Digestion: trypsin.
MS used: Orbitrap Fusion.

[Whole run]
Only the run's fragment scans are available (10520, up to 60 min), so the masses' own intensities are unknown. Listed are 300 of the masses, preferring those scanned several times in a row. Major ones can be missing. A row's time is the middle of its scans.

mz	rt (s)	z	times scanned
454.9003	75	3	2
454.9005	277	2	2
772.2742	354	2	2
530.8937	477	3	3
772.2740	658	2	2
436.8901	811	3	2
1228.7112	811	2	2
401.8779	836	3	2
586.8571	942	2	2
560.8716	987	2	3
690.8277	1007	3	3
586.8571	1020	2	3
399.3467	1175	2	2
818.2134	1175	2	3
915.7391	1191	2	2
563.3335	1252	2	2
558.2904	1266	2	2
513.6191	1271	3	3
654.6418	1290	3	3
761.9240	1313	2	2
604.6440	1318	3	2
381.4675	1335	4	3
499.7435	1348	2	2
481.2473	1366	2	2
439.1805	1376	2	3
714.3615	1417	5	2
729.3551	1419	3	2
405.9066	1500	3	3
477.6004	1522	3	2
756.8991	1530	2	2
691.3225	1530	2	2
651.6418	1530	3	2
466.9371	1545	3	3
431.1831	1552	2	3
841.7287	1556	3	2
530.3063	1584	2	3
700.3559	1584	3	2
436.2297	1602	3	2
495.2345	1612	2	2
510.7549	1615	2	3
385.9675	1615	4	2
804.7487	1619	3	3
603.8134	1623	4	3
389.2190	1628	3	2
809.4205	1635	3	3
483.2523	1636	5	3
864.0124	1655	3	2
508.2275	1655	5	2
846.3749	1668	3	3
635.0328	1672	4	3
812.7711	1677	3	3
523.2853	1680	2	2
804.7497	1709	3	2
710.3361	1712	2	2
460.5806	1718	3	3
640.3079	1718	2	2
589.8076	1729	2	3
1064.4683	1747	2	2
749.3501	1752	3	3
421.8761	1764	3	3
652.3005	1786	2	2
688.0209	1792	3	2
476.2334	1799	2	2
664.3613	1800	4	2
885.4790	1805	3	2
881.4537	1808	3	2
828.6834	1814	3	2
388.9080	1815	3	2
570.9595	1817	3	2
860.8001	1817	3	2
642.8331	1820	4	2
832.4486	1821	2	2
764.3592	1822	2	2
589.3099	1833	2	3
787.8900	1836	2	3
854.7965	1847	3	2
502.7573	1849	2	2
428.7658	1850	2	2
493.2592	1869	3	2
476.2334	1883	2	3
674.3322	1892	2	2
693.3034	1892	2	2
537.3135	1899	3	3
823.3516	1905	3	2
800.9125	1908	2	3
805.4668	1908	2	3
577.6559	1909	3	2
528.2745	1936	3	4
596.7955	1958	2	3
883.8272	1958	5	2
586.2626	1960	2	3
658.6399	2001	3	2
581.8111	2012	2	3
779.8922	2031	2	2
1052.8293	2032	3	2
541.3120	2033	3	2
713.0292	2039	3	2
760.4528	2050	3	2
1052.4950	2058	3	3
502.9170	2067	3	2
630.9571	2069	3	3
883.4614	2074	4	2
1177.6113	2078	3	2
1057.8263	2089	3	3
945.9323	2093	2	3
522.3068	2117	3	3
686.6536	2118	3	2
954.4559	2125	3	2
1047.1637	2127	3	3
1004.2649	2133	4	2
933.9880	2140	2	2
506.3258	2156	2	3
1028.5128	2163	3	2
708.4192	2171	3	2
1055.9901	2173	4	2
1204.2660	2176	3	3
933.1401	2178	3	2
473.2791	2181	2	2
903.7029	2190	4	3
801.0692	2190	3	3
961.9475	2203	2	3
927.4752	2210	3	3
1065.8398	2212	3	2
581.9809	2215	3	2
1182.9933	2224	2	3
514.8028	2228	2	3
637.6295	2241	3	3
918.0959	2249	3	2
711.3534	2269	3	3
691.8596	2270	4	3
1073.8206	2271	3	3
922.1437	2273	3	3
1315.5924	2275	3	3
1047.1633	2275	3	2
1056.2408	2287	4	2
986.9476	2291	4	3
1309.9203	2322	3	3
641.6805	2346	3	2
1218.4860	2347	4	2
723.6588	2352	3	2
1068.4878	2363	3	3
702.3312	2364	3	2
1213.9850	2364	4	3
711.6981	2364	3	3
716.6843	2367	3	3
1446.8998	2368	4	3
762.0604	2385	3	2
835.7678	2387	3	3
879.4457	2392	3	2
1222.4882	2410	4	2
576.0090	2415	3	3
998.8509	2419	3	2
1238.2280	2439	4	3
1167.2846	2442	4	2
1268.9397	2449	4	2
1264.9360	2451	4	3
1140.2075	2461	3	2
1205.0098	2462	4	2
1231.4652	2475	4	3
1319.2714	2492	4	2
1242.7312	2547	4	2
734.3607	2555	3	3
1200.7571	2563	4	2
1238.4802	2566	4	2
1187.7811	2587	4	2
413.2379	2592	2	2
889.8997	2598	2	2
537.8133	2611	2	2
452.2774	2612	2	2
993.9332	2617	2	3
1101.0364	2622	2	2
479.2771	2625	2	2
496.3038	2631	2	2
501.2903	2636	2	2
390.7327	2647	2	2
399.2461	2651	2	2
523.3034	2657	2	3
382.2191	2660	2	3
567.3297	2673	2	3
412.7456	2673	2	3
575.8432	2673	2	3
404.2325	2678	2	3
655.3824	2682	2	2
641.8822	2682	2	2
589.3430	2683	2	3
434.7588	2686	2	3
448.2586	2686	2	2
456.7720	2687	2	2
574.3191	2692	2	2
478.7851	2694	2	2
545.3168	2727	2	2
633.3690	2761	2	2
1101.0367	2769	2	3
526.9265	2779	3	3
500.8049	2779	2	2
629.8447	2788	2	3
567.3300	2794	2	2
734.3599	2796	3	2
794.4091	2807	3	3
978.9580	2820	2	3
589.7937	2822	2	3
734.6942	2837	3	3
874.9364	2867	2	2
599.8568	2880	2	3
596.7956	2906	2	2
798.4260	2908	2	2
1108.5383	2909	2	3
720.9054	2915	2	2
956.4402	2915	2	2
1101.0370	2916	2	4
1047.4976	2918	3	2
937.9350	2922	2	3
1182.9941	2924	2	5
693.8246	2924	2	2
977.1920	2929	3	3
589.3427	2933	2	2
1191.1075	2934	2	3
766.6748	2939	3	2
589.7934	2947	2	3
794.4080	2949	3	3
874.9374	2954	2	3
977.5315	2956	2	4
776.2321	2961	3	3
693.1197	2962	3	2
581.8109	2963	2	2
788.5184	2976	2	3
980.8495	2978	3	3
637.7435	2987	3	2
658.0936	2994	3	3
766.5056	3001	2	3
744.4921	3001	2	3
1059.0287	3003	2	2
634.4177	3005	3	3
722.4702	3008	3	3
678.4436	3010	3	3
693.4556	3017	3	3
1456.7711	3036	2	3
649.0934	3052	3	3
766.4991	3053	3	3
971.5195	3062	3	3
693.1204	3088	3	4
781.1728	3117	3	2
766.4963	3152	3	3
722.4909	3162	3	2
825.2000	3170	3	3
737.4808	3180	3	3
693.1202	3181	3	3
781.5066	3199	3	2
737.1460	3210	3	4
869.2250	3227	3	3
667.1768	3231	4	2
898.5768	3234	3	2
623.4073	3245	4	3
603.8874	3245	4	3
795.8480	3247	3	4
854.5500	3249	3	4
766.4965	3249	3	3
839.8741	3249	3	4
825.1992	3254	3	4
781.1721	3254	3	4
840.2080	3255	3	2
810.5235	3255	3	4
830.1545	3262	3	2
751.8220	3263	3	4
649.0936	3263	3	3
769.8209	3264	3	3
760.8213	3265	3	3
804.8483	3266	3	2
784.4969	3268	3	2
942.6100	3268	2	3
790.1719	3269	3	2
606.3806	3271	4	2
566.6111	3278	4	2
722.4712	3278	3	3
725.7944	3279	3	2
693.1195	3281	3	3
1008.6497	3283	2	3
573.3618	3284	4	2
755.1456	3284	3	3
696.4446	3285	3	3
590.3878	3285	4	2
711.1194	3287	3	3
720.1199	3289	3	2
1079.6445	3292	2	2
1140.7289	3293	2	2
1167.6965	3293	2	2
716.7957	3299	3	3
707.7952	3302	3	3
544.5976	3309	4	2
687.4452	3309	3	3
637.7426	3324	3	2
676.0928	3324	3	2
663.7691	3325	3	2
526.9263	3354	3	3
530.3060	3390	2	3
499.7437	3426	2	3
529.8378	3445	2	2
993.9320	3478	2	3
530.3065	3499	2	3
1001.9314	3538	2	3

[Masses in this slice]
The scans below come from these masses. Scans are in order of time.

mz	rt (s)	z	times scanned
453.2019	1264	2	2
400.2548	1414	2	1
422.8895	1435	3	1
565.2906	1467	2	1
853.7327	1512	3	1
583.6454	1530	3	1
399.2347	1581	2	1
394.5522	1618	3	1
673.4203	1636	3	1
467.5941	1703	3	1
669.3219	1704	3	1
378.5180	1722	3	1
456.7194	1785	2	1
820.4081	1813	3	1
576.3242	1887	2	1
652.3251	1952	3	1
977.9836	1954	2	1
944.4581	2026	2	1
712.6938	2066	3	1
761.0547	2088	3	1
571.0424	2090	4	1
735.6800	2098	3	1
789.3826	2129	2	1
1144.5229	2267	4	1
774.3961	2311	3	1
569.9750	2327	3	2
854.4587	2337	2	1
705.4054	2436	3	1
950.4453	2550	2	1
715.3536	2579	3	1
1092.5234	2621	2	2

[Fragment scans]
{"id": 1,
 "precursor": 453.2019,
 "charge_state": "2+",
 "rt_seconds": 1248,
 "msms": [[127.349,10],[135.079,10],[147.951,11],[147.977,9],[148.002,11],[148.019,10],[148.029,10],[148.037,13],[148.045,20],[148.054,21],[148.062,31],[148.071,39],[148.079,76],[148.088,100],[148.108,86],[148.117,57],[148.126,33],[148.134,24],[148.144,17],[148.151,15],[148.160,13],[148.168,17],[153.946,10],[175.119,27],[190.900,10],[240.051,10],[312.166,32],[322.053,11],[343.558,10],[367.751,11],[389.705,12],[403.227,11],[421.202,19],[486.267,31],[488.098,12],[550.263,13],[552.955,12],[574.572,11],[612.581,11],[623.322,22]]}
Peptide call: M(ox)AHM(ox)IDR
ID confidence: 90%
Identified fragments: y1 = 175.119 | y3 = 403.227 | parent-CH4SO 2+ = 421.202 | y4-CH4SO = 486.267 | y4 = 550.263 | y5-CH4SO = 623.322

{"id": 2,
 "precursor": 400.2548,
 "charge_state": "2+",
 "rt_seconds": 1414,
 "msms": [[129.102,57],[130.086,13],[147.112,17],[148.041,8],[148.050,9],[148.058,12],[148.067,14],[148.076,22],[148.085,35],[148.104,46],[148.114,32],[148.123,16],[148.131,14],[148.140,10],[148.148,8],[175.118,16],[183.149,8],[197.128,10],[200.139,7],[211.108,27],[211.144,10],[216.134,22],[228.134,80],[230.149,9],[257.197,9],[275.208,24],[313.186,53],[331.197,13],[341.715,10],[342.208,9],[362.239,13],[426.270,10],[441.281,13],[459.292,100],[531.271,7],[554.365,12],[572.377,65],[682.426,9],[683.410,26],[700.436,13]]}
Peptide call: VQLPSKK
ID confidence: 98%
Identified fragments: y1-H2O = 129.102 | y1-NH3 = 130.086 | y1 = 147.112 | internal-LP-CO = 183.149 | a2 = 200.139 | b2-NH3 = 211.108 | internal-LP = 211.144 | internal-SK = 216.134 | b2 = 228.134 | y4 2+ = 230.149 | y2-H2O = 257.197 | y2 = 275.208 | internal-PSK = 313.186 | y6-H2O 2+ = 341.715 | y6-NH3 2+ = 342.208 | y3 = 362.239 | internal-LPSK = 426.270 | y4-H2O = 441.281 | y4 = 459.292 | y5-H2O = 554.365 | y5 = 572.377 | y6-H2O = 682.426 | y6-NH3 = 683.410 | y6 = 700.436

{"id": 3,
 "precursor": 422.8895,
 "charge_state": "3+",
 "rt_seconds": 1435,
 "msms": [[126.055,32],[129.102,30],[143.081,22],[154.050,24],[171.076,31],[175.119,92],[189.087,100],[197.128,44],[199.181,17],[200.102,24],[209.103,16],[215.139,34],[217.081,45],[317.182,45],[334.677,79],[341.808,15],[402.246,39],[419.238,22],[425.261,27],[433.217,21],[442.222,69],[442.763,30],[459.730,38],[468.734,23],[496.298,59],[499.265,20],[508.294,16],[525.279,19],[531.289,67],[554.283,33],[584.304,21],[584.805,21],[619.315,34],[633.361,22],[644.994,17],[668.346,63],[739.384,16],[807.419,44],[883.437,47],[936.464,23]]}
Peptide call: AAQLGSAHEVQR
ID confidence: 99%
Identified fragments: b2 = 143.081 | y1 = 175.119 | y5 2+ = 334.677 | y3 = 402.246 | y8 2+ = 442.222 | y4 = 531.289 | y10-NH3 2+ = 554.283 | y5 = 668.346 | y6 = 739.384 | y8 = 883.437
Further peaks fit a co-eluting peptide: SELESSHALHR [z=3] - b2 = 217.081 | y3 = 425.261 | y4 = 496.298 | y5 = 633.361 | y7 = 807.419 | y8 = 936.464

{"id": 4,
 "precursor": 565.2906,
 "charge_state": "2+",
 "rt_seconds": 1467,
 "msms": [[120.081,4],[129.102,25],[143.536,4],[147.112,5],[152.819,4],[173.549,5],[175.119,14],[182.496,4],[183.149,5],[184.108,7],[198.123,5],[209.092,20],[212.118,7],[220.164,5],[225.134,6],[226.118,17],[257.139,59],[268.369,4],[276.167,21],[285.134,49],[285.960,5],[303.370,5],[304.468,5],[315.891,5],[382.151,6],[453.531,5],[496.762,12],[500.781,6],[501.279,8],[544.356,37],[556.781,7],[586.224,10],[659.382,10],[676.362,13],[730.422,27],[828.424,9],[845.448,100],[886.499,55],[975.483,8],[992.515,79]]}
Peptide call: HFDADKIQR
ID confidence: 99%
Identified fragments: imm(F) = 120.081 | y1 = 175.119 | a2 = 257.139 | b2 = 285.134 | b3-H2O = 382.151 | y8 2+ = 496.762 | y4 = 544.356 | parent-NH3 2+ = 556.781 | b5 = 586.224 | y5 = 659.382 | y6 = 730.422 | y7-NH3 = 828.424 | y7 = 845.448 | y8-NH3 = 975.483 | y8 = 992.515

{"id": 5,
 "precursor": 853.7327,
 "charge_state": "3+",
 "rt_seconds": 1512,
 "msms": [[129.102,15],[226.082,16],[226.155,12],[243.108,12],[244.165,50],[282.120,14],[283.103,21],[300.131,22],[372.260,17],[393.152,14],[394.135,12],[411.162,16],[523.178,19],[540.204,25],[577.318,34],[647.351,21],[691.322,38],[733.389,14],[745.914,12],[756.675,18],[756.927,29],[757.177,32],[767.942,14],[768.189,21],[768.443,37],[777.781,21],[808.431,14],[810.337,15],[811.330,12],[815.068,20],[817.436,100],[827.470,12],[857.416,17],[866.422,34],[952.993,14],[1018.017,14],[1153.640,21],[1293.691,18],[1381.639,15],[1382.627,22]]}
Peptide call: QNGQEAEAPATAAS(ph)PTQQQQAKPK
ID confidence: 90%
Identified fragments: y1-H2O = 129.102 | b2-NH3 = 226.082 | y2-H2O = 226.155 | b2 = 243.108 | y2 = 244.165 | b3-H2O = 282.120 | b3-NH3 = 283.103 | b3 = 300.131 | y3 = 372.260 | b4-NH3 = 411.162 | b5-NH3 = 540.204 | y10 2+ = 577.318 | y12-H3PO4 2+ = 647.351 | y14-H3PO4 2+ = 733.389 | b8-H2O = 810.337 | y16-H3PO4 2+ = 817.436 | y7 = 827.470 | y16-H2O 2+ = 857.416 | y16 2+ = 866.422 | y19-H3PO4 2+ = 952.993 | y10 = 1153.640 | y12-H3PO4 = 1293.691

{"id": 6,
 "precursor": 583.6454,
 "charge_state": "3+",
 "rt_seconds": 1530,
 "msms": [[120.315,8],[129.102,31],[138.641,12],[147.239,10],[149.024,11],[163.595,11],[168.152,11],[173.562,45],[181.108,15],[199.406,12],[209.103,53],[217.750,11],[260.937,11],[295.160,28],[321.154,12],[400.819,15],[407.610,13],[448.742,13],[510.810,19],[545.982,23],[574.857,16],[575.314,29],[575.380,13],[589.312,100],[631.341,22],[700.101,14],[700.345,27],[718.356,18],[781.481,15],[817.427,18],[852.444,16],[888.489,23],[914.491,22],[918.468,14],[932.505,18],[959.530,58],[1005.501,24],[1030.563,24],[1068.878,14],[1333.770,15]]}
Peptide call: KSSVQTLSTVEPGC(cam)KK
ID confidence: 90%
Identified fragments: y1-H2O = 129.102 | y5 2+ = 295.160 | y5 = 589.312 | b6 = 631.341 | y6-H2O = 700.345 | y6 = 718.356 | y7 = 817.427 | b9-H2O = 914.491 | y8 = 918.468 | b9 = 932.505 | y9 = 1005.501

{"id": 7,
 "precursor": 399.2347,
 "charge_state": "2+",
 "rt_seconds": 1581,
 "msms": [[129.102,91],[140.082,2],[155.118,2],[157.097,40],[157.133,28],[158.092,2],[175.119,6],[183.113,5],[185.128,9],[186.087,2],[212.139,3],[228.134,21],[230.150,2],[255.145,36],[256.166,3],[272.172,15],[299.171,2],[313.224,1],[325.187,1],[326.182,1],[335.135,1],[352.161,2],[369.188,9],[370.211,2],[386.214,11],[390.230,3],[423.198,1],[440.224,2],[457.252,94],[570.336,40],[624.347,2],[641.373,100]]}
Peptide call: GVAIANPR
ID confidence: 99%
Identified fragments: a2 = 129.102 | b2 = 157.097 | internal-AI-CO = 157.133 | y1-NH3 = 158.092 | y1 = 175.119 | internal-AI = 185.128 | internal-AN = 186.087 | b3 = 228.134 | y2-NH3 = 255.145 | internal-AIA = 256.166 | y2 = 272.172 | internal-IAN = 299.171 | y3-NH3 = 369.188 | internal-AIAN = 370.211 | y3 = 386.214 | parent-H2O 2+ = 390.230 | y4-NH3 = 440.224 | y4 = 457.252 | y5 = 570.336 | y6-NH3 = 624.347 | y6 = 641.373

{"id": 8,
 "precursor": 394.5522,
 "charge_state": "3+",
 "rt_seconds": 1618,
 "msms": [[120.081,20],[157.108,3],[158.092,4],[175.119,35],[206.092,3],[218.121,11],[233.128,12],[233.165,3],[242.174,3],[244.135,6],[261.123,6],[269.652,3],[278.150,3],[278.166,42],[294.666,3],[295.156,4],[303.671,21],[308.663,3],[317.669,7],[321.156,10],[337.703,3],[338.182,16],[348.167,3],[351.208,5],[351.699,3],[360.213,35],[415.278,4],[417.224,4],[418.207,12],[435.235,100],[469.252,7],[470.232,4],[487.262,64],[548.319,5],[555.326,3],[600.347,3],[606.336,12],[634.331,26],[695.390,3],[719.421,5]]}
Peptide call: RKSDFIPYR
ID confidence: 99%
Identified fragments: imm(F) = 120.081 | y1-H2O = 157.108 | y1-NH3 = 158.092 | y1 = 175.119 | y3 2+ = 218.121 | internal-PY-CO = 233.128 | b4 2+ = 244.135 | internal-PY = 261.123 | b5-H2O 2+ = 308.663 | b5 2+ = 317.669 | y2-NH3 = 321.156 | y2 = 338.182 | y3-H2O = 417.224 | y3-NH3 = 418.207 | y3 = 435.235 | b4-H2O = 469.252 | b4-NH3 = 470.232 | b4 = 487.262 | y4 = 548.319 | a5 = 606.336 | b5 = 634.331 | y5 = 695.390

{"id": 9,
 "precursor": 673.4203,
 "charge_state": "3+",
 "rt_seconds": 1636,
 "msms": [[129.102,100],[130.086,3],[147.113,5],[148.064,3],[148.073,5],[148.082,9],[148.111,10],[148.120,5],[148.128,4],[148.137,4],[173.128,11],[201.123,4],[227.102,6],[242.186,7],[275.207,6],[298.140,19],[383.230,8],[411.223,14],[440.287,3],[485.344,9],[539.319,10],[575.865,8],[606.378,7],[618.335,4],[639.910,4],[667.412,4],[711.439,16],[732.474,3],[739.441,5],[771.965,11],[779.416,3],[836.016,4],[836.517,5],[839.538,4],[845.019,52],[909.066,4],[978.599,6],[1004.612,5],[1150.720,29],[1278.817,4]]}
Peptide call: SLKPEAIKPTLKPEPIKK isolated at M+1
ID confidence: 99%
Identified fragments: y1-H2O = 129.102 | y1-NH3 = 130.086 | y1 = 147.113 | a2 = 173.128 | b2 = 201.123 | internal-PE = 227.102 | internal-LK = 242.186 | y2 = 275.207 | internal-PEA = 298.140 | internal-PEAI = 411.223 | internal-IKPT = 440.287 | y4 = 485.344 | internal-PEAIK = 539.319 | y10 2+ = 575.865 | y16 3+ = 606.378 | y11 2+ = 639.910 | parent-NH3 3+ = 667.412 | y6 = 711.439 | b7 = 739.441 | y15-H2O 2+ = 836.016 | y15-H2O 2+ isotope = 836.517 | y7 = 839.538 | y15 2+ = 845.019 | y16 2+ = 909.066 | y10 = 1150.720 | y11 = 1278.817

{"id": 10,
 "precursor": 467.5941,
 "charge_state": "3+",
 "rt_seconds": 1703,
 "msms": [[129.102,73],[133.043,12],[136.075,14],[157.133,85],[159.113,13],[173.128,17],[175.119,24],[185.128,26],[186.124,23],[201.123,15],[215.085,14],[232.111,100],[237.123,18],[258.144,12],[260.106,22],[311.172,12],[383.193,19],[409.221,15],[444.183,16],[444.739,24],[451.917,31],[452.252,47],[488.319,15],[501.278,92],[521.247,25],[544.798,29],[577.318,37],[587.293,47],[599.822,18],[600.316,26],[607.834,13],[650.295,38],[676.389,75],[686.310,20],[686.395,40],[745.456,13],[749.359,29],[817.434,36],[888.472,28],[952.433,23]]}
Peptide call: ALQSLAMGKPTQR
ID confidence: 99%
Identified fragments: a2 = 157.133 | y1 = 175.119 | b2 = 185.128 | internal-AMG = 260.106 | b4-NH3 = 383.193 | y7 2+ = 409.221 | y8 2+ = 444.739 | y4 = 501.278 | y10 2+ = 544.798 | y11-H2O 2+ = 599.822 | y11-NH3 2+ = 600.316 | y6 = 686.395 | y7 = 817.434 | y8 = 888.472

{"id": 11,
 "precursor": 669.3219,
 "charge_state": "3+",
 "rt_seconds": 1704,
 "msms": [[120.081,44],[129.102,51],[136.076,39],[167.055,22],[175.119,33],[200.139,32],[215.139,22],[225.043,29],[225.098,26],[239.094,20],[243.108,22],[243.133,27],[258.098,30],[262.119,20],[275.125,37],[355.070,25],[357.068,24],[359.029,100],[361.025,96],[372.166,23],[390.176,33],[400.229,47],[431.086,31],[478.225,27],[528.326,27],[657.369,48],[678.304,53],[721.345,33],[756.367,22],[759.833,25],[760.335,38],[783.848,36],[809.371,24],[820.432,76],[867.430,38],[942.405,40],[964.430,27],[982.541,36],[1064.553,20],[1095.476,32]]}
Peptide call: FNSVHENNPFYEKPQR
ID confidence: 90%
Identified fragments: imm(F) = 120.081 | imm(Y) = 136.076 | y1 = 175.119 | b2 = 262.119 | y3 = 400.229 | y4 = 528.326 | y5 = 657.369 | y6 = 820.432 | b8 = 942.405 | y8 = 1064.553

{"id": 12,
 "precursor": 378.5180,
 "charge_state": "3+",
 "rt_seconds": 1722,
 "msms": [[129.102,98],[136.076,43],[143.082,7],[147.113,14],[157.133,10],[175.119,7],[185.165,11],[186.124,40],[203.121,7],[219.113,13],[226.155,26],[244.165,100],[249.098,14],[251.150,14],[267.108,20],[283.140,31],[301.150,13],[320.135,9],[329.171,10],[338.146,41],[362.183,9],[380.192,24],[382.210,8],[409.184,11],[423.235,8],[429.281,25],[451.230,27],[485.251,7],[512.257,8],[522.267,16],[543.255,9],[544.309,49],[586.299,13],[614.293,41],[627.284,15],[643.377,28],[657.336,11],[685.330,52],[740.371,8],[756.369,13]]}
Peptide call: no confident match
A peptide near this m/z would explain some peaks: AAEHLYAIVDGKPK [z=4] - b2 = 143.082 | y1 = 147.113 | y2 = 244.165 | b4 = 409.184 | y4 = 429.281 | b5 = 522.267 | y5 = 544.309 | y6 = 643.377 | b6 = 685.330 | b7 = 756.369

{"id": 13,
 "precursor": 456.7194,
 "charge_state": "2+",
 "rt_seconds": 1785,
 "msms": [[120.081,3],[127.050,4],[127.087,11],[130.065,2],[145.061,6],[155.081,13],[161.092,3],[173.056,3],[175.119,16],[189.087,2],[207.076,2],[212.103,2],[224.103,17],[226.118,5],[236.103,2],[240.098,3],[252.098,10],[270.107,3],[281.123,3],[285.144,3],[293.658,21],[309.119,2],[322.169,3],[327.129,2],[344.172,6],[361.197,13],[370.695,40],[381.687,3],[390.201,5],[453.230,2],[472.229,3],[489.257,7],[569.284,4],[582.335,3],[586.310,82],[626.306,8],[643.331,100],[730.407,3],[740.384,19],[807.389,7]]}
Peptide call: DGPGPQWR
ID confidence: 99%
Identified fragments: internal-GP-CO = 127.087 | a2 = 145.061 | internal-GP = 155.081 | b2 = 173.056 | y1 = 175.119 | internal-GPG = 212.103 | internal-PQ = 226.118 | b3-H2O = 252.098 | b3 = 270.107 | y4-NH3 2+ = 285.144 | y4 2+ = 293.658 | b4-H2O = 309.119 | y5 2+ = 322.169 | b4 = 327.129 | y2-NH3 = 344.172 | y2 = 361.197 | y6 2+ = 370.695 | y3-NH3 = 472.229 | y3 = 489.257 | y4-NH3 = 569.284 | y4 = 586.310 | y5-NH3 = 626.306 | y5 = 643.331 | y6 = 740.384

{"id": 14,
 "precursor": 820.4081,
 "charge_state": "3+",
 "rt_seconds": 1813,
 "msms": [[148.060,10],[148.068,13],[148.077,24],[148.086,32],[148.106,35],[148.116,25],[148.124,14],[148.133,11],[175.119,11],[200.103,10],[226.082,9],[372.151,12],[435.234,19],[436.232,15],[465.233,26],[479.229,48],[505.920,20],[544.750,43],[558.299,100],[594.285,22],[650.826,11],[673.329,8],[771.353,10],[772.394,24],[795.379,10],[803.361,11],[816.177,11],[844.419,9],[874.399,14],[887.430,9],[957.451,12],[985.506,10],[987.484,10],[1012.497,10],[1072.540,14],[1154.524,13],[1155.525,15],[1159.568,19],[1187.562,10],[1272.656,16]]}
Peptide call: AQVHPETGHMVISSNVVDPQTGR
ID confidence: 99%
Identified fragments: y1 = 175.119 | b2 = 200.103 | b4 = 436.232 | b9 2+ = 479.229 | b10 2+ = 544.750 | y5 = 558.299 | b11 2+ = 594.285 | b12 2+ = 650.826 | y6 = 673.329 | y7 = 772.394 | b8-NH3 = 803.361 | b16 2+ = 844.419 | b9 = 957.451 | y9 = 985.506 | y19 2+ = 1012.497 | y10 = 1072.540 | y11 = 1159.568 | b11 = 1187.562 | y12 = 1272.656

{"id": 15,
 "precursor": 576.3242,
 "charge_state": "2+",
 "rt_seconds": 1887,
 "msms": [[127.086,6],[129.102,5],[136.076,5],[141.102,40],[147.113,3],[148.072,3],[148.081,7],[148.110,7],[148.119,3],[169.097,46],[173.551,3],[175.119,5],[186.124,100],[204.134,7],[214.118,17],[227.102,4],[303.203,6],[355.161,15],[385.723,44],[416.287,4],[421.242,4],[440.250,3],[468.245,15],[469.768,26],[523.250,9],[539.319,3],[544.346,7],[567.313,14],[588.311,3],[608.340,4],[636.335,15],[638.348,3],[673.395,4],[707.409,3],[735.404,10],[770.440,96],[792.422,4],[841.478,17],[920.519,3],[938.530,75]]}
Peptide call: NVPAPEQIVGK
ID confidence: 99%
Identified fragments: y1-H2O = 129.102 | internal-PA-CO = 141.102 | y1 = 147.113 | internal-PA = 169.097 | a2 = 186.124 | y2 = 204.134 | b2 = 214.118 | internal-PE = 227.102 | y3 = 303.203 | internal-PEQ = 355.161 | y7 2+ = 385.723 | y4 = 416.287 | y8 2+ = 421.242 | internal-PEQI = 468.245 | y9 2+ = 469.768 | internal-PAPEQ = 523.250 | y5 = 544.346 | internal-PEQIV = 567.313 | internal-PAPEQI = 636.335 | y7 = 770.440 | y8 = 841.478 | y9-H2O = 920.519 | y9 = 938.530

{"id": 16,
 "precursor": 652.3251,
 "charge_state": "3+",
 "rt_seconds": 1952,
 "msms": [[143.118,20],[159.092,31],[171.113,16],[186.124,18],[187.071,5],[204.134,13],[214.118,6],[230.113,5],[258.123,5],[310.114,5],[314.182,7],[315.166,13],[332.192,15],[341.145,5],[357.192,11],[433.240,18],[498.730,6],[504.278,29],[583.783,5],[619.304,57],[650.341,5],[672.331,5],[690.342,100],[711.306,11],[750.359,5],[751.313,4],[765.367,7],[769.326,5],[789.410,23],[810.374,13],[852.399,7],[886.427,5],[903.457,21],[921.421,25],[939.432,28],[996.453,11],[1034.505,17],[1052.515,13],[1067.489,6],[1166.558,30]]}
Peptide call: VAWVGHDSSINVADATQGK
ID confidence: 99%
Identified fragments: a2 = 143.118 | imm(W) = 159.092 | b2 = 171.113 | y2-H2O = 186.124 | internal-AD = 187.071 | y2 = 204.134 | internal-NV = 214.118 | internal-TQ = 230.113 | internal-AW = 258.123 | internal-GHD = 310.114 | y3-H2O = 314.182 | y3-NH3 = 315.166 | y3 = 332.192 | b3 = 357.192 | y4 = 433.240 | y5 = 504.278 | b11 2+ = 583.783 | y6 = 619.304 | b6 = 650.341 | y7-H2O = 672.331 | y7 = 690.342 | y15 2+ = 750.359 | b7 = 765.367 | y8 = 789.410 | b8 = 852.399 | y9-NH3 = 886.427 | y9 = 903.457 | b9-H2O = 921.421 | b9 = 939.432 | b10-H2O = 1034.505 | b10 = 1052.515 | b11 = 1166.558

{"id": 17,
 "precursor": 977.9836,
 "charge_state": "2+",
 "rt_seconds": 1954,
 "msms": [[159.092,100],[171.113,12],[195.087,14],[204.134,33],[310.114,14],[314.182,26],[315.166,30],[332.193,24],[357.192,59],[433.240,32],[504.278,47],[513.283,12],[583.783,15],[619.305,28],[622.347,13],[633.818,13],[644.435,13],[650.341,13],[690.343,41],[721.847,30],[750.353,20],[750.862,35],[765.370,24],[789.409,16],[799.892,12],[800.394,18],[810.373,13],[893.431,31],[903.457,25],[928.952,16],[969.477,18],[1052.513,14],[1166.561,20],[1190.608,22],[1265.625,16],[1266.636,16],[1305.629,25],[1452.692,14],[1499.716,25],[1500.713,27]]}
The same neutral mass as scan 16, at another charge and at about the same time. Shared peaks include scan 16's y3, y4, y5, y6, y7, y8, y9 and y15 2+.
Peptide call: VAWVGHDSSINVADATQGK
ID confidence: 99%
Identified fragments: imm(W) = 159.092 | b2 = 171.113 | internal-GH = 195.087 | y2 = 204.134 | internal-GHD = 310.114 | y3-H2O = 314.182 | y3-NH3 = 315.166 | y3 = 332.193 | b3 = 357.192 | y4 = 433.240 | y5 = 504.278 | b5 = 513.283 | b11 2+ = 583.783 | y6 = 619.305 | a6 = 622.347 | b6 = 650.341 | y7 = 690.343 | y14 2+ = 721.847 | y15 2+ = 750.353 | b7 = 765.370 | y8 = 789.409 | y16 2+ = 799.892 | y16 2+ isotope = 800.394 | y9 = 903.457 | parent-NH3 2+ = 969.477 | b10 = 1052.513 | b11 = 1166.561 | y12 = 1190.608 | b12 = 1265.625 | b12 isotope = 1266.636 | y13 = 1305.629 | y15 = 1499.716 | y15 isotope = 1500.713

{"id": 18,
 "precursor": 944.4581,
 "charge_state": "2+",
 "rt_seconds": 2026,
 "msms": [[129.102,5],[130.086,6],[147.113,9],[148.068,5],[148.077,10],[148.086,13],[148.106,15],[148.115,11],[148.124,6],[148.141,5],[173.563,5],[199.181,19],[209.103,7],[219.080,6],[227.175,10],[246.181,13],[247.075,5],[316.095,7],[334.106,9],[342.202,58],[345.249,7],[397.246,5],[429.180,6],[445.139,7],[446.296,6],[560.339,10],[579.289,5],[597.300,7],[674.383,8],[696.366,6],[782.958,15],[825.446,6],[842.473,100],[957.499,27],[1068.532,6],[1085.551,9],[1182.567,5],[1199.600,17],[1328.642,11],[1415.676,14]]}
Peptide call: ILDMSENQDPANNTVVK
ID confidence: 99%
Identified fragments: y1-H2O = 129.102 | y1-NH3 = 130.086 | y1 = 147.113 | a2 = 199.181 | internal-MS = 219.080 | b2 = 227.175 | y2 = 246.181 | internal-DM = 247.075 | internal-DMS-H2O = 316.095 | internal-DMS = 334.106 | b3 = 342.202 | y3 = 345.249 | y4 = 446.296 | y5 = 560.339 | internal-PANNTV = 597.300 | y6 = 674.383 | y8-NH3 = 825.446 | y8 = 842.473 | y9 = 957.499 | y10-NH3 = 1068.532 | y10 = 1085.551 | y11-NH3 = 1182.567 | y11 = 1199.600 | y12 = 1328.642 | y13 = 1415.676

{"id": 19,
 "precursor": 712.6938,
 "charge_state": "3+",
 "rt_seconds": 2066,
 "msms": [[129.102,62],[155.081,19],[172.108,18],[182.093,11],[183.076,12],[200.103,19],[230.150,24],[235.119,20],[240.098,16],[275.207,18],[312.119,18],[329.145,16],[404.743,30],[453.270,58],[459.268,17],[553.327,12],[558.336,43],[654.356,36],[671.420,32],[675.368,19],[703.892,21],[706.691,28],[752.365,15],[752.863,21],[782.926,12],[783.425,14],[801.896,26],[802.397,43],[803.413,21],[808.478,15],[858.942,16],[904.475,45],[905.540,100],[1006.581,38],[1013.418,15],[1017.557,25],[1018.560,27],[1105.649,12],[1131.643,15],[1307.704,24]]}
Peptide call: QAEQDSAVSDVTPHIVNIGR
ID confidence: 99%
Identified fragments: a2 = 172.108 | b2-H2O = 182.093 | b2-NH3 = 183.076 | b2 = 200.103 | internal-PH = 235.119 | b3-NH3 = 312.119 | b3 = 329.145 | y7 2+ = 404.743 | y8 2+ = 453.270 | y4 = 459.268 | y10 2+ = 553.327 | y5 = 558.336 | y12 2+ = 654.356 | y6 = 671.420 | y13 2+ = 703.892 | parent-H2O 3+ = 706.691 | y15 2+ = 782.926 | y15 2+ isotope = 783.425 | y7 = 808.478 | y17 2+ = 904.475 | y8 = 905.540 | y9 = 1006.581 | b10-H2O = 1013.418 | y10 = 1105.649 | y12 = 1307.704

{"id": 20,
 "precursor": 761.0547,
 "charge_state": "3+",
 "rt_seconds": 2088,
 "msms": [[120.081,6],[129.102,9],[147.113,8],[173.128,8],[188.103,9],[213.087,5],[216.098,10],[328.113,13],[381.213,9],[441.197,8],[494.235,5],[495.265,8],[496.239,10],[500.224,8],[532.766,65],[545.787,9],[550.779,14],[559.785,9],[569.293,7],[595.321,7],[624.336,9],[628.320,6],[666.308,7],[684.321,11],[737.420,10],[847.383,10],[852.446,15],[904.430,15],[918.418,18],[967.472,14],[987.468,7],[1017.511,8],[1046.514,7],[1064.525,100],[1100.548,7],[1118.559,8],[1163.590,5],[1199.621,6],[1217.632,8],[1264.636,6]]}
Peptide call: NTFHKFEITVPDDLKDYAK
ID confidence: 99%
Identified fragments: imm(F) = 120.081 | y1-H2O = 129.102 | y1 = 147.113 | a2 = 188.103 | internal-PD = 213.087 | b2 = 216.098 | internal-PDD = 328.113 | y3 = 381.213 | internal-PDDL = 441.197 | y4 = 496.239 | b4 = 500.224 | y9 2+ = 532.766 | b9-H2O 2+ = 550.779 | b9 2+ = 559.785 | internal-PDDLK = 569.293 | y5 = 624.336 | b5 = 628.320 | internal-PDDLKD = 684.321 | y6 = 737.420 | y7 = 852.446 | b7 = 904.430 | y8 = 967.472 | b8 = 1017.511 | y9-H2O = 1046.514 | y9 = 1064.525 | b9-H2O = 1100.548 | b9 = 1118.559 | y10 = 1163.590 | b10-H2O = 1199.621 | b10 = 1217.632 | y11 = 1264.636

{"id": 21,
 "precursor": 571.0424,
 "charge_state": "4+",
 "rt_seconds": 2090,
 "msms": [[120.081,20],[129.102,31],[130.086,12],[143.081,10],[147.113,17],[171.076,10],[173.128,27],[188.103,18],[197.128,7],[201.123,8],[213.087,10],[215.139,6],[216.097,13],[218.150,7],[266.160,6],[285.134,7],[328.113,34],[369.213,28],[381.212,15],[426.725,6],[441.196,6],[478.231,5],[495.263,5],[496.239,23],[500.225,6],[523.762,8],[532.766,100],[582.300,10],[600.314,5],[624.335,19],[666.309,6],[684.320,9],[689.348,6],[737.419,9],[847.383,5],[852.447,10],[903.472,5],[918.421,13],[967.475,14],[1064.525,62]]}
The same neutral mass as scan 20, in a different charge state and at about the same time. Recurring here: scan 20's y3, y4, y5, y6, y7, y8, y9 and y9 2+.
Peptide call: NTFHKFEITVPDDLKDYAK
ID confidence: 99%
Identified fragments: imm(F) = 120.081 | y1-H2O = 129.102 | y1-NH3 = 130.086 | y1 = 147.113 | a2 = 188.103 | internal-VP = 197.128 | y2-NH3 = 201.123 | internal-PD = 213.087 | internal-IT = 215.139 | b2 = 216.097 | y2 = 218.150 | internal-HK = 266.160 | internal-FH = 285.134 | internal-PDD = 328.113 | y6 2+ = 369.213 | y3 = 381.212 | y7 2+ = 426.725 | internal-PDDL = 441.196 | y4-H2O = 478.231 | y4 = 496.239 | b4 = 500.225 | y9-H2O 2+ = 523.762 | y9 2+ = 532.766 | y10 2+ = 582.300 | b10-H2O 2+ = 600.314 | y5 = 624.335 | internal-PDDLKD = 684.320 | y6 = 737.419 | y7 = 852.447 | y8 = 967.475 | y9 = 1064.525

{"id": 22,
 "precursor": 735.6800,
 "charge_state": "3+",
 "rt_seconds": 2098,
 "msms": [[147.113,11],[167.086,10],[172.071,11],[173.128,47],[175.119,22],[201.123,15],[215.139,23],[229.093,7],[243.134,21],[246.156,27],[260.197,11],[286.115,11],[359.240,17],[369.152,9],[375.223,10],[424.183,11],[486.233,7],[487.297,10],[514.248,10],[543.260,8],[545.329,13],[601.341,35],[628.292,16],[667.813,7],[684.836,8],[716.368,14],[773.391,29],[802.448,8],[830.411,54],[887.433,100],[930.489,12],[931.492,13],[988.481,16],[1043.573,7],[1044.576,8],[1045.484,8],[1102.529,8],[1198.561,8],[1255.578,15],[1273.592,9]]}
Peptide call: SLNGNFGELGGGGGTGGGDNQLAR
ID confidence: 99%
Identified fragments: internal-NG = 172.071 | a2 = 173.128 | y1 = 175.119 | b2 = 201.123 | internal-EL-CO = 215.139 | internal-GGGG = 229.093 | internal-EL = 243.134 | y2 = 246.156 | internal-NGN = 286.115 | y3 = 359.240 | b5 = 486.233 | y4 = 487.297 | y11-H2O 2+ = 514.248 | y5 = 601.341 | y15-H2O 2+ = 628.292 | y16-H2O 2+ = 684.836 | y6 = 716.368 | y7 = 773.391 | y8 = 830.411 | y9 = 887.433 | y10 = 988.481 | y12 = 1102.529 | y14-H2O = 1198.561 | y15-H2O = 1255.578 | y15 = 1273.592

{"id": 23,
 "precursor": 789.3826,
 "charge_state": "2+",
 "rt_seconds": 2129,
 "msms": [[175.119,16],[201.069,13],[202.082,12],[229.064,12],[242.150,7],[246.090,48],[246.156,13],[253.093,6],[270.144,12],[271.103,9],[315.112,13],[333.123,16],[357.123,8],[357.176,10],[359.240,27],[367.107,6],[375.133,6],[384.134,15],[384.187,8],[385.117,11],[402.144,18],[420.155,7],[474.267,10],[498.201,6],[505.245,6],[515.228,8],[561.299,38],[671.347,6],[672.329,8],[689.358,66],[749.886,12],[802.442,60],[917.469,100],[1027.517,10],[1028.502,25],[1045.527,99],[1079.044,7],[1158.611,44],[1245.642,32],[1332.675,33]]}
Peptide call: MNSSLQDIQSDIAR
ID confidence: 99%
Identified fragments: y1 = 175.119 | internal-NS = 202.082 | b2-NH3 = 229.064 | internal-LQ = 242.150 | b2 = 246.090 | y2 = 246.156 | b3-H2O = 315.112 | b3 = 333.123 | internal-LQD = 357.176 | y3 = 359.240 | b4-H2O = 402.144 | b4 = 420.155 | y4 = 474.267 | b5-H2O = 515.228 | y5 = 561.299 | y6-H2O = 671.347 | y6-NH3 = 672.329 | y6 = 689.358 | y7 = 802.442 | y8 = 917.469 | y9-H2O = 1027.517 | y9-NH3 = 1028.502 | y9 = 1045.527 | y10 = 1158.611 | y11 = 1245.642 | y12 = 1332.675

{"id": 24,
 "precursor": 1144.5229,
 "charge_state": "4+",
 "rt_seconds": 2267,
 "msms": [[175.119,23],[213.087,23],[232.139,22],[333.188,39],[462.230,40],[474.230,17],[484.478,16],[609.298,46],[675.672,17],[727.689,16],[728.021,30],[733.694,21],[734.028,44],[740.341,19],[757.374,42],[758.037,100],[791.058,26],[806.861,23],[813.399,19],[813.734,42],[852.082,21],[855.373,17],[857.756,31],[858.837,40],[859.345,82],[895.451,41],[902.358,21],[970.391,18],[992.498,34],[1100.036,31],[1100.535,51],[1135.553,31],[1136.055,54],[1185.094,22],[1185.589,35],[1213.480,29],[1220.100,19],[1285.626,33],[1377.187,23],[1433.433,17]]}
Peptide call: HLVTHHHHRPLNGDMSLSEAVSNISSPDYQDQDDMFETGR isolated at M+2
ID confidence: 90%
Identified fragments: y1 = 175.119 | internal-PD = 213.087 | y2 = 232.139 | y3 = 333.188 | y4 = 462.230 | y5 = 609.298 | b19 3+ = 733.694 | b19 3+ isotope = 734.028 | y6 = 740.341 | b20 3+ = 757.374 | y7 = 855.373 | y14 2+ = 858.837 | y14 2+ isotope = 859.345 | y15 2+ = 902.358 | y8 = 970.391 | b19 2+ = 1100.036 | b19 2+ isotope = 1100.535 | b20 2+ = 1135.553 | b20 2+ isotope = 1136.055 | b21 2+ = 1185.094 | b21 2+ isotope = 1185.589 | y10 = 1213.480 | b22-NH3 2+ = 1220.100 | b23 2+ = 1285.626 | b25-NH3 2+ = 1377.187

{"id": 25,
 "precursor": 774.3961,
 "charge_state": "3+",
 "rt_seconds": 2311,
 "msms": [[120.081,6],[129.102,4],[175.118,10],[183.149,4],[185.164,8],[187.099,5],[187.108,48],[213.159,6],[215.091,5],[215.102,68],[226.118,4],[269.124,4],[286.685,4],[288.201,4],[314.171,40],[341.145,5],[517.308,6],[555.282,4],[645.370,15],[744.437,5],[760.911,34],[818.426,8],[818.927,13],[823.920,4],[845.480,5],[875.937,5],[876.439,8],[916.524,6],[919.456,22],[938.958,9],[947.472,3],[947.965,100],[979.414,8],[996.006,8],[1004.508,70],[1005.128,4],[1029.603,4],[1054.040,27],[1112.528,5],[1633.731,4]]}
Peptide call: DVVLGSDDYGRDLATVQTLQR
ID confidence: 99%
Identified fragments: y1 = 175.118 | internal-VL-CO = 185.164 | a2 = 187.108 | internal-VL = 213.159 | b2 = 215.102 | b3 = 314.171 | y4 = 517.308 | y5 = 645.370 | y6 = 744.437 | y13 2+ = 760.911 | y14 2+ = 818.426 | y14 2+ isotope = 818.927 | y7 = 845.480 | y15 2+ = 875.937 | y15 2+ isotope = 876.439 | y8 = 916.524 | y16 2+ = 919.456 | y17-H2O 2+ = 938.958 | y17 2+ = 947.965 | y18 2+ = 1004.508 | y9 = 1029.603 | y19 2+ = 1054.040

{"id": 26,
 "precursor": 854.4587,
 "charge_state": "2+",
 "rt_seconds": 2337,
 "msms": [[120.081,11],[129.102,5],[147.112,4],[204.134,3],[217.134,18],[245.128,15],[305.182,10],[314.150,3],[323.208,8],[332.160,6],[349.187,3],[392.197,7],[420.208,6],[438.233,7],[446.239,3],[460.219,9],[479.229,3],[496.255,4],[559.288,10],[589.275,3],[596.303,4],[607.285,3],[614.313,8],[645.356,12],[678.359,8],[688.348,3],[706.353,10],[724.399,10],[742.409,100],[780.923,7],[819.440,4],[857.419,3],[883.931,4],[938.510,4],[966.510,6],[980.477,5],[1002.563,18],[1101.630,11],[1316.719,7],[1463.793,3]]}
Peptide call: FPFSQVFLPPKDTGK
ID confidence: 99%
Identified fragments: imm(F) = 120.081 | y1-H2O = 129.102 | y1 = 147.112 | y2 = 204.134 | a2 = 217.134 | b2 = 245.128 | y3 = 305.182 | internal-PFS-H2O = 314.150 | internal-PPK = 323.208 | internal-PFS = 332.160 | b3 = 392.197 | y4 = 420.208 | internal-PPKD = 438.233 | internal-PFSQ = 460.219 | b4 = 479.229 | internal-PFSQV = 559.288 | b5-H2O = 589.275 | internal-PPKDTG = 596.303 | b5 = 607.285 | y6 = 645.356 | a6 = 678.359 | b6-H2O = 688.348 | b6 = 706.353 | y7-H2O = 724.399 | y7 = 742.409 | y14 2+ = 780.923 | a8 = 938.510 | b8 = 966.510 | y9 = 1002.563 | y10 = 1101.630 | y12 = 1316.719 | y13 = 1463.793

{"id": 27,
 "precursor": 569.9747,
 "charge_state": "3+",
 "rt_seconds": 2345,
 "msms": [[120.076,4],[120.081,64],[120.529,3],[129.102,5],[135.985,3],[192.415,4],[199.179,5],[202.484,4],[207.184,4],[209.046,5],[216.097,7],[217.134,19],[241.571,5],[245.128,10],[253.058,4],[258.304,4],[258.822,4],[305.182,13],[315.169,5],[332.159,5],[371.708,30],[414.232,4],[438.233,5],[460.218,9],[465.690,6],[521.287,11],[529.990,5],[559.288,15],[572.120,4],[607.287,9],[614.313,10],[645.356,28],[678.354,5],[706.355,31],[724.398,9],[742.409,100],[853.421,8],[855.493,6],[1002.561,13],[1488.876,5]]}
Same neutral mass as scan 26, in a different charge state and at about the same time. The peaks in common include scan 26's b2, b5, b6, y3, y6, y7 and y9.
Peptide call: FPFSQVFLPPKDTGK
ID confidence: 99%
Identified fragments: imm(F) = 120.081 | y1-H2O = 129.102 | internal-SQ = 216.097 | a2 = 217.134 | b2 = 245.128 | y3 = 305.182 | internal-SQV = 315.169 | internal-PFS = 332.159 | y7 2+ = 371.708 | internal-PPKD = 438.233 | internal-PFSQ = 460.218 | internal-PFSQV = 559.288 | b5 = 607.287 | y6 = 645.356 | b6 = 706.355 | y7-H2O = 724.398 | y7 = 742.409 | b7 = 853.421 | y8 = 855.493 | y9 = 1002.561

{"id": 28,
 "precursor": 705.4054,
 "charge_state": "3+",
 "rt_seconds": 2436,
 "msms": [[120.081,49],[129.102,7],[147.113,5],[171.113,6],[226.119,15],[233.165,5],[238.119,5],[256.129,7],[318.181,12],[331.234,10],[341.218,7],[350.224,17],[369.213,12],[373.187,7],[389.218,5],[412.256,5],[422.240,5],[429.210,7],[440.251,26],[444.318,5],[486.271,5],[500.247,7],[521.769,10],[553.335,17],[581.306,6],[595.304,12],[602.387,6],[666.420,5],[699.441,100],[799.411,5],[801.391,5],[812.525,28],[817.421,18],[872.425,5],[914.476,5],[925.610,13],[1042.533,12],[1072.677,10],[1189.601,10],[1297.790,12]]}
Peptide call: LGFAGNKEPQFIIPSAIAIK
ID confidence: 99%
Identified fragments: imm(F) = 120.081 | y1-H2O = 129.102 | y1 = 147.113 | b2 = 171.113 | internal-PQ = 226.119 | internal-PSA-H2O = 238.119 | internal-PSA = 256.129 | b3 = 318.181 | y3 = 331.234 | y7-H2O 2+ = 341.218 | y7 2+ = 350.224 | internal-IPSA = 369.213 | internal-PQF = 373.187 | b4 = 389.218 | internal-GNKE = 429.210 | internal-PSAIA = 440.251 | y4 = 444.318 | internal-PQFI = 486.271 | b10 2+ = 521.769 | internal-PSAIAI = 553.335 | b11 2+ = 595.304 | y6 = 602.387 | y7 = 699.441 | b8-H2O = 799.411 | y8 = 812.525 | b8 = 817.421 | b9 = 914.476 | y9 = 925.610 | b10 = 1042.533 | y10 = 1072.677 | b11 = 1189.601 | y12 = 1297.790

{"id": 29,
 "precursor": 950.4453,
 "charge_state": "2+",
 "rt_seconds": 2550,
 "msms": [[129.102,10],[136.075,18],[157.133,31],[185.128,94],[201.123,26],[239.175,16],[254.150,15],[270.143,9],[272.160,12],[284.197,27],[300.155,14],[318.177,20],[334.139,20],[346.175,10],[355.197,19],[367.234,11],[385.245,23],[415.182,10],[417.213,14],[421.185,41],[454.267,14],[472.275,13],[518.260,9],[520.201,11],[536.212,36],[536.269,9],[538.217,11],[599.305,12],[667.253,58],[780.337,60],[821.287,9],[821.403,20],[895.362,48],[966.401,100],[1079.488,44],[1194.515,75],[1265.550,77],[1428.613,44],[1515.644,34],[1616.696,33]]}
Peptide call: LAVTSYADIADLMDCGNK
ID confidence: 99%
Identified fragments: y1-H2O = 129.102 | imm(Y) = 136.075 | a2 = 157.133 | b2 = 185.128 | internal-VT = 201.123 | internal-AVT-H2O = 254.150 | internal-AVT = 272.160 | b3 = 284.197 | internal-ADI = 300.155 | y3 = 318.177 | b4-H2O = 367.234 | b4 = 385.245 | internal-DIAD = 415.182 | y4 = 421.185 | b5-H2O = 454.267 | b5 = 472.275 | y5 = 536.212 | y6 = 667.253 | y7 = 780.337 | b8 = 821.403 | y8 = 895.362 | y9 = 966.401 | y10 = 1079.488 | y11 = 1194.515 | y12 = 1265.550 | y13 = 1428.613 | y14 = 1515.644 | y15 = 1616.696

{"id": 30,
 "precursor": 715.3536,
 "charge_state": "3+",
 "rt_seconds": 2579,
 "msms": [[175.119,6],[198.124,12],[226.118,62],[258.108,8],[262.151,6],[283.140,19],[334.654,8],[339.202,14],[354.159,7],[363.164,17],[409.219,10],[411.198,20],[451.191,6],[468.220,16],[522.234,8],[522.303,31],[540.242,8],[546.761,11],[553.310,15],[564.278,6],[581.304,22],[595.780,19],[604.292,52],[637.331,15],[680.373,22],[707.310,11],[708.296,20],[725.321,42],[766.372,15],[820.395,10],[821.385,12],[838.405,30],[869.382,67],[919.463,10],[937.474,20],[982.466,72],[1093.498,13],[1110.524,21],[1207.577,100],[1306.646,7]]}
Peptide call: QEPGQQGIVPQLCEDLFSR
ID confidence: 99%
Identified fragments: y1 = 175.119 | internal-PQ-CO = 198.124 | internal-PQ = 226.118 | b2 = 258.108 | y2 = 262.151 | internal-PGQ = 283.140 | internal-PQL = 339.202 | y3 = 409.219 | internal-PGQQ = 411.198 | internal-PGQQG = 468.220 | b5-H2O = 522.234 | y4 = 522.303 | b5 = 540.242 | y9-H2O 2+ = 546.761 | internal-PGQQGI = 581.304 | y10-NH3 2+ = 595.780 | y10 2+ = 604.292 | y5 = 637.331 | b7-H2O = 707.310 | b7-NH3 = 708.296 | b7 = 725.321 | y6 = 766.372 | b8-H2O = 820.395 | b8-NH3 = 821.385 | b8 = 838.405 | y7 = 869.382 | b9-H2O = 919.463 | b9 = 937.474 | y8 = 982.466 | y9-NH3 = 1093.498 | y9 = 1110.524 | y10 = 1207.577 | y11 = 1306.646

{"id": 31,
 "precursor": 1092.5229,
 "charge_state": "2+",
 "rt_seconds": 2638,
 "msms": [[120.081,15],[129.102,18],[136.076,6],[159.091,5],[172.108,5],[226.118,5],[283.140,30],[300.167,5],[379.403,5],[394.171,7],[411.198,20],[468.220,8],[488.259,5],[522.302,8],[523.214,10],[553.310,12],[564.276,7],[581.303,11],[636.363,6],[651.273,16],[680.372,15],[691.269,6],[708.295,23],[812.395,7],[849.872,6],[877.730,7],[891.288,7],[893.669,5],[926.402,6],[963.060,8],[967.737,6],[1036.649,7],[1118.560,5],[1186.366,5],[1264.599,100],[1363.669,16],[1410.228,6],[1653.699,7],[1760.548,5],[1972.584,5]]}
Peptide call: (pyro)-QEPGQQGIVPQLC(cam)EDLFSR
ID confidence: 90%
Identified fragments: imm(F) = 120.081 | internal-PQ = 226.118 | internal-PGQ = 283.140 | internal-PGQQ = 411.198 | internal-PGQQG = 468.220 | y4 = 522.302 | b5 = 523.214 | internal-PGQQGI = 581.303 | b6 = 651.273 | b7-NH3 = 691.269 | b7 = 708.295 | y7 = 926.402 | y10 = 1264.599 | y11 = 1363.669

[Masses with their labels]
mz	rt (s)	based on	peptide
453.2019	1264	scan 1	M(ox)AHM(ox)IDR
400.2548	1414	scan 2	VQLPSKK
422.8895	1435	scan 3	AAQLGSAHEVQR
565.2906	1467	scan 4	HFDADKIQR
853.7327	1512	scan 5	QNGQEAEAPATAAS(ph)PTQQQQAKPK
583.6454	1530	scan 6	KSSVQTLSTVEPGC(cam)KK
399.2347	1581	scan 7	GVAIANPR
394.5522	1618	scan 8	RKSDFIPYR
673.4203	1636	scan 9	SLKPEAIKPTLKPEPIKK isolated at M+1
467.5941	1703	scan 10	ALQSLAMGKPTQR
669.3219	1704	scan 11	FNSVHENNPFYEKPQR
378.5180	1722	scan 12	unlabelled
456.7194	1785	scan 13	DGPGPQWR
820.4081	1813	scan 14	AQVHPETGHMVISSNVVDPQTGR
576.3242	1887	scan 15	NVPAPEQIVGK
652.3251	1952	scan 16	VAWVGHDSSINVADATQGK
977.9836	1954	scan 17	VAWVGHDSSINVADATQGK
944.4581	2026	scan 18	ILDMSENQDPANNTVVK
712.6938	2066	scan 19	QAEQDSAVSDVTPHIVNIGR
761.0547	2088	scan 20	NTFHKFEITVPDDLKDYAK
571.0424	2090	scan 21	NTFHKFEITVPDDLKDYAK
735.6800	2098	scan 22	SLNGNFGELGGGGGTGGGDNQLAR
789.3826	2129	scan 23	MNSSLQDIQSDIAR
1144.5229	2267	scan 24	HLVTHHHHRPLNGDMSLSEAVSNISSPDYQDQDDMFETGR isolated at M+2
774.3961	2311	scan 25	DVVLGSDDYGRDLATVQTLQR
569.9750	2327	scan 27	FPFSQVFLPPKDTGK
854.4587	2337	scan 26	FPFSQVFLPPKDTGK
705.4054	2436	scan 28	LGFAGNKEPQFIIPSAIAIK
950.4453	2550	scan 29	LAVTSYADIADLMDCGNK
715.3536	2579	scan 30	QEPGQQGIVPQLCEDLFSR
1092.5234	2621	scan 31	(pyro)-QEPGQQGIVPQLC(cam)EDLFSR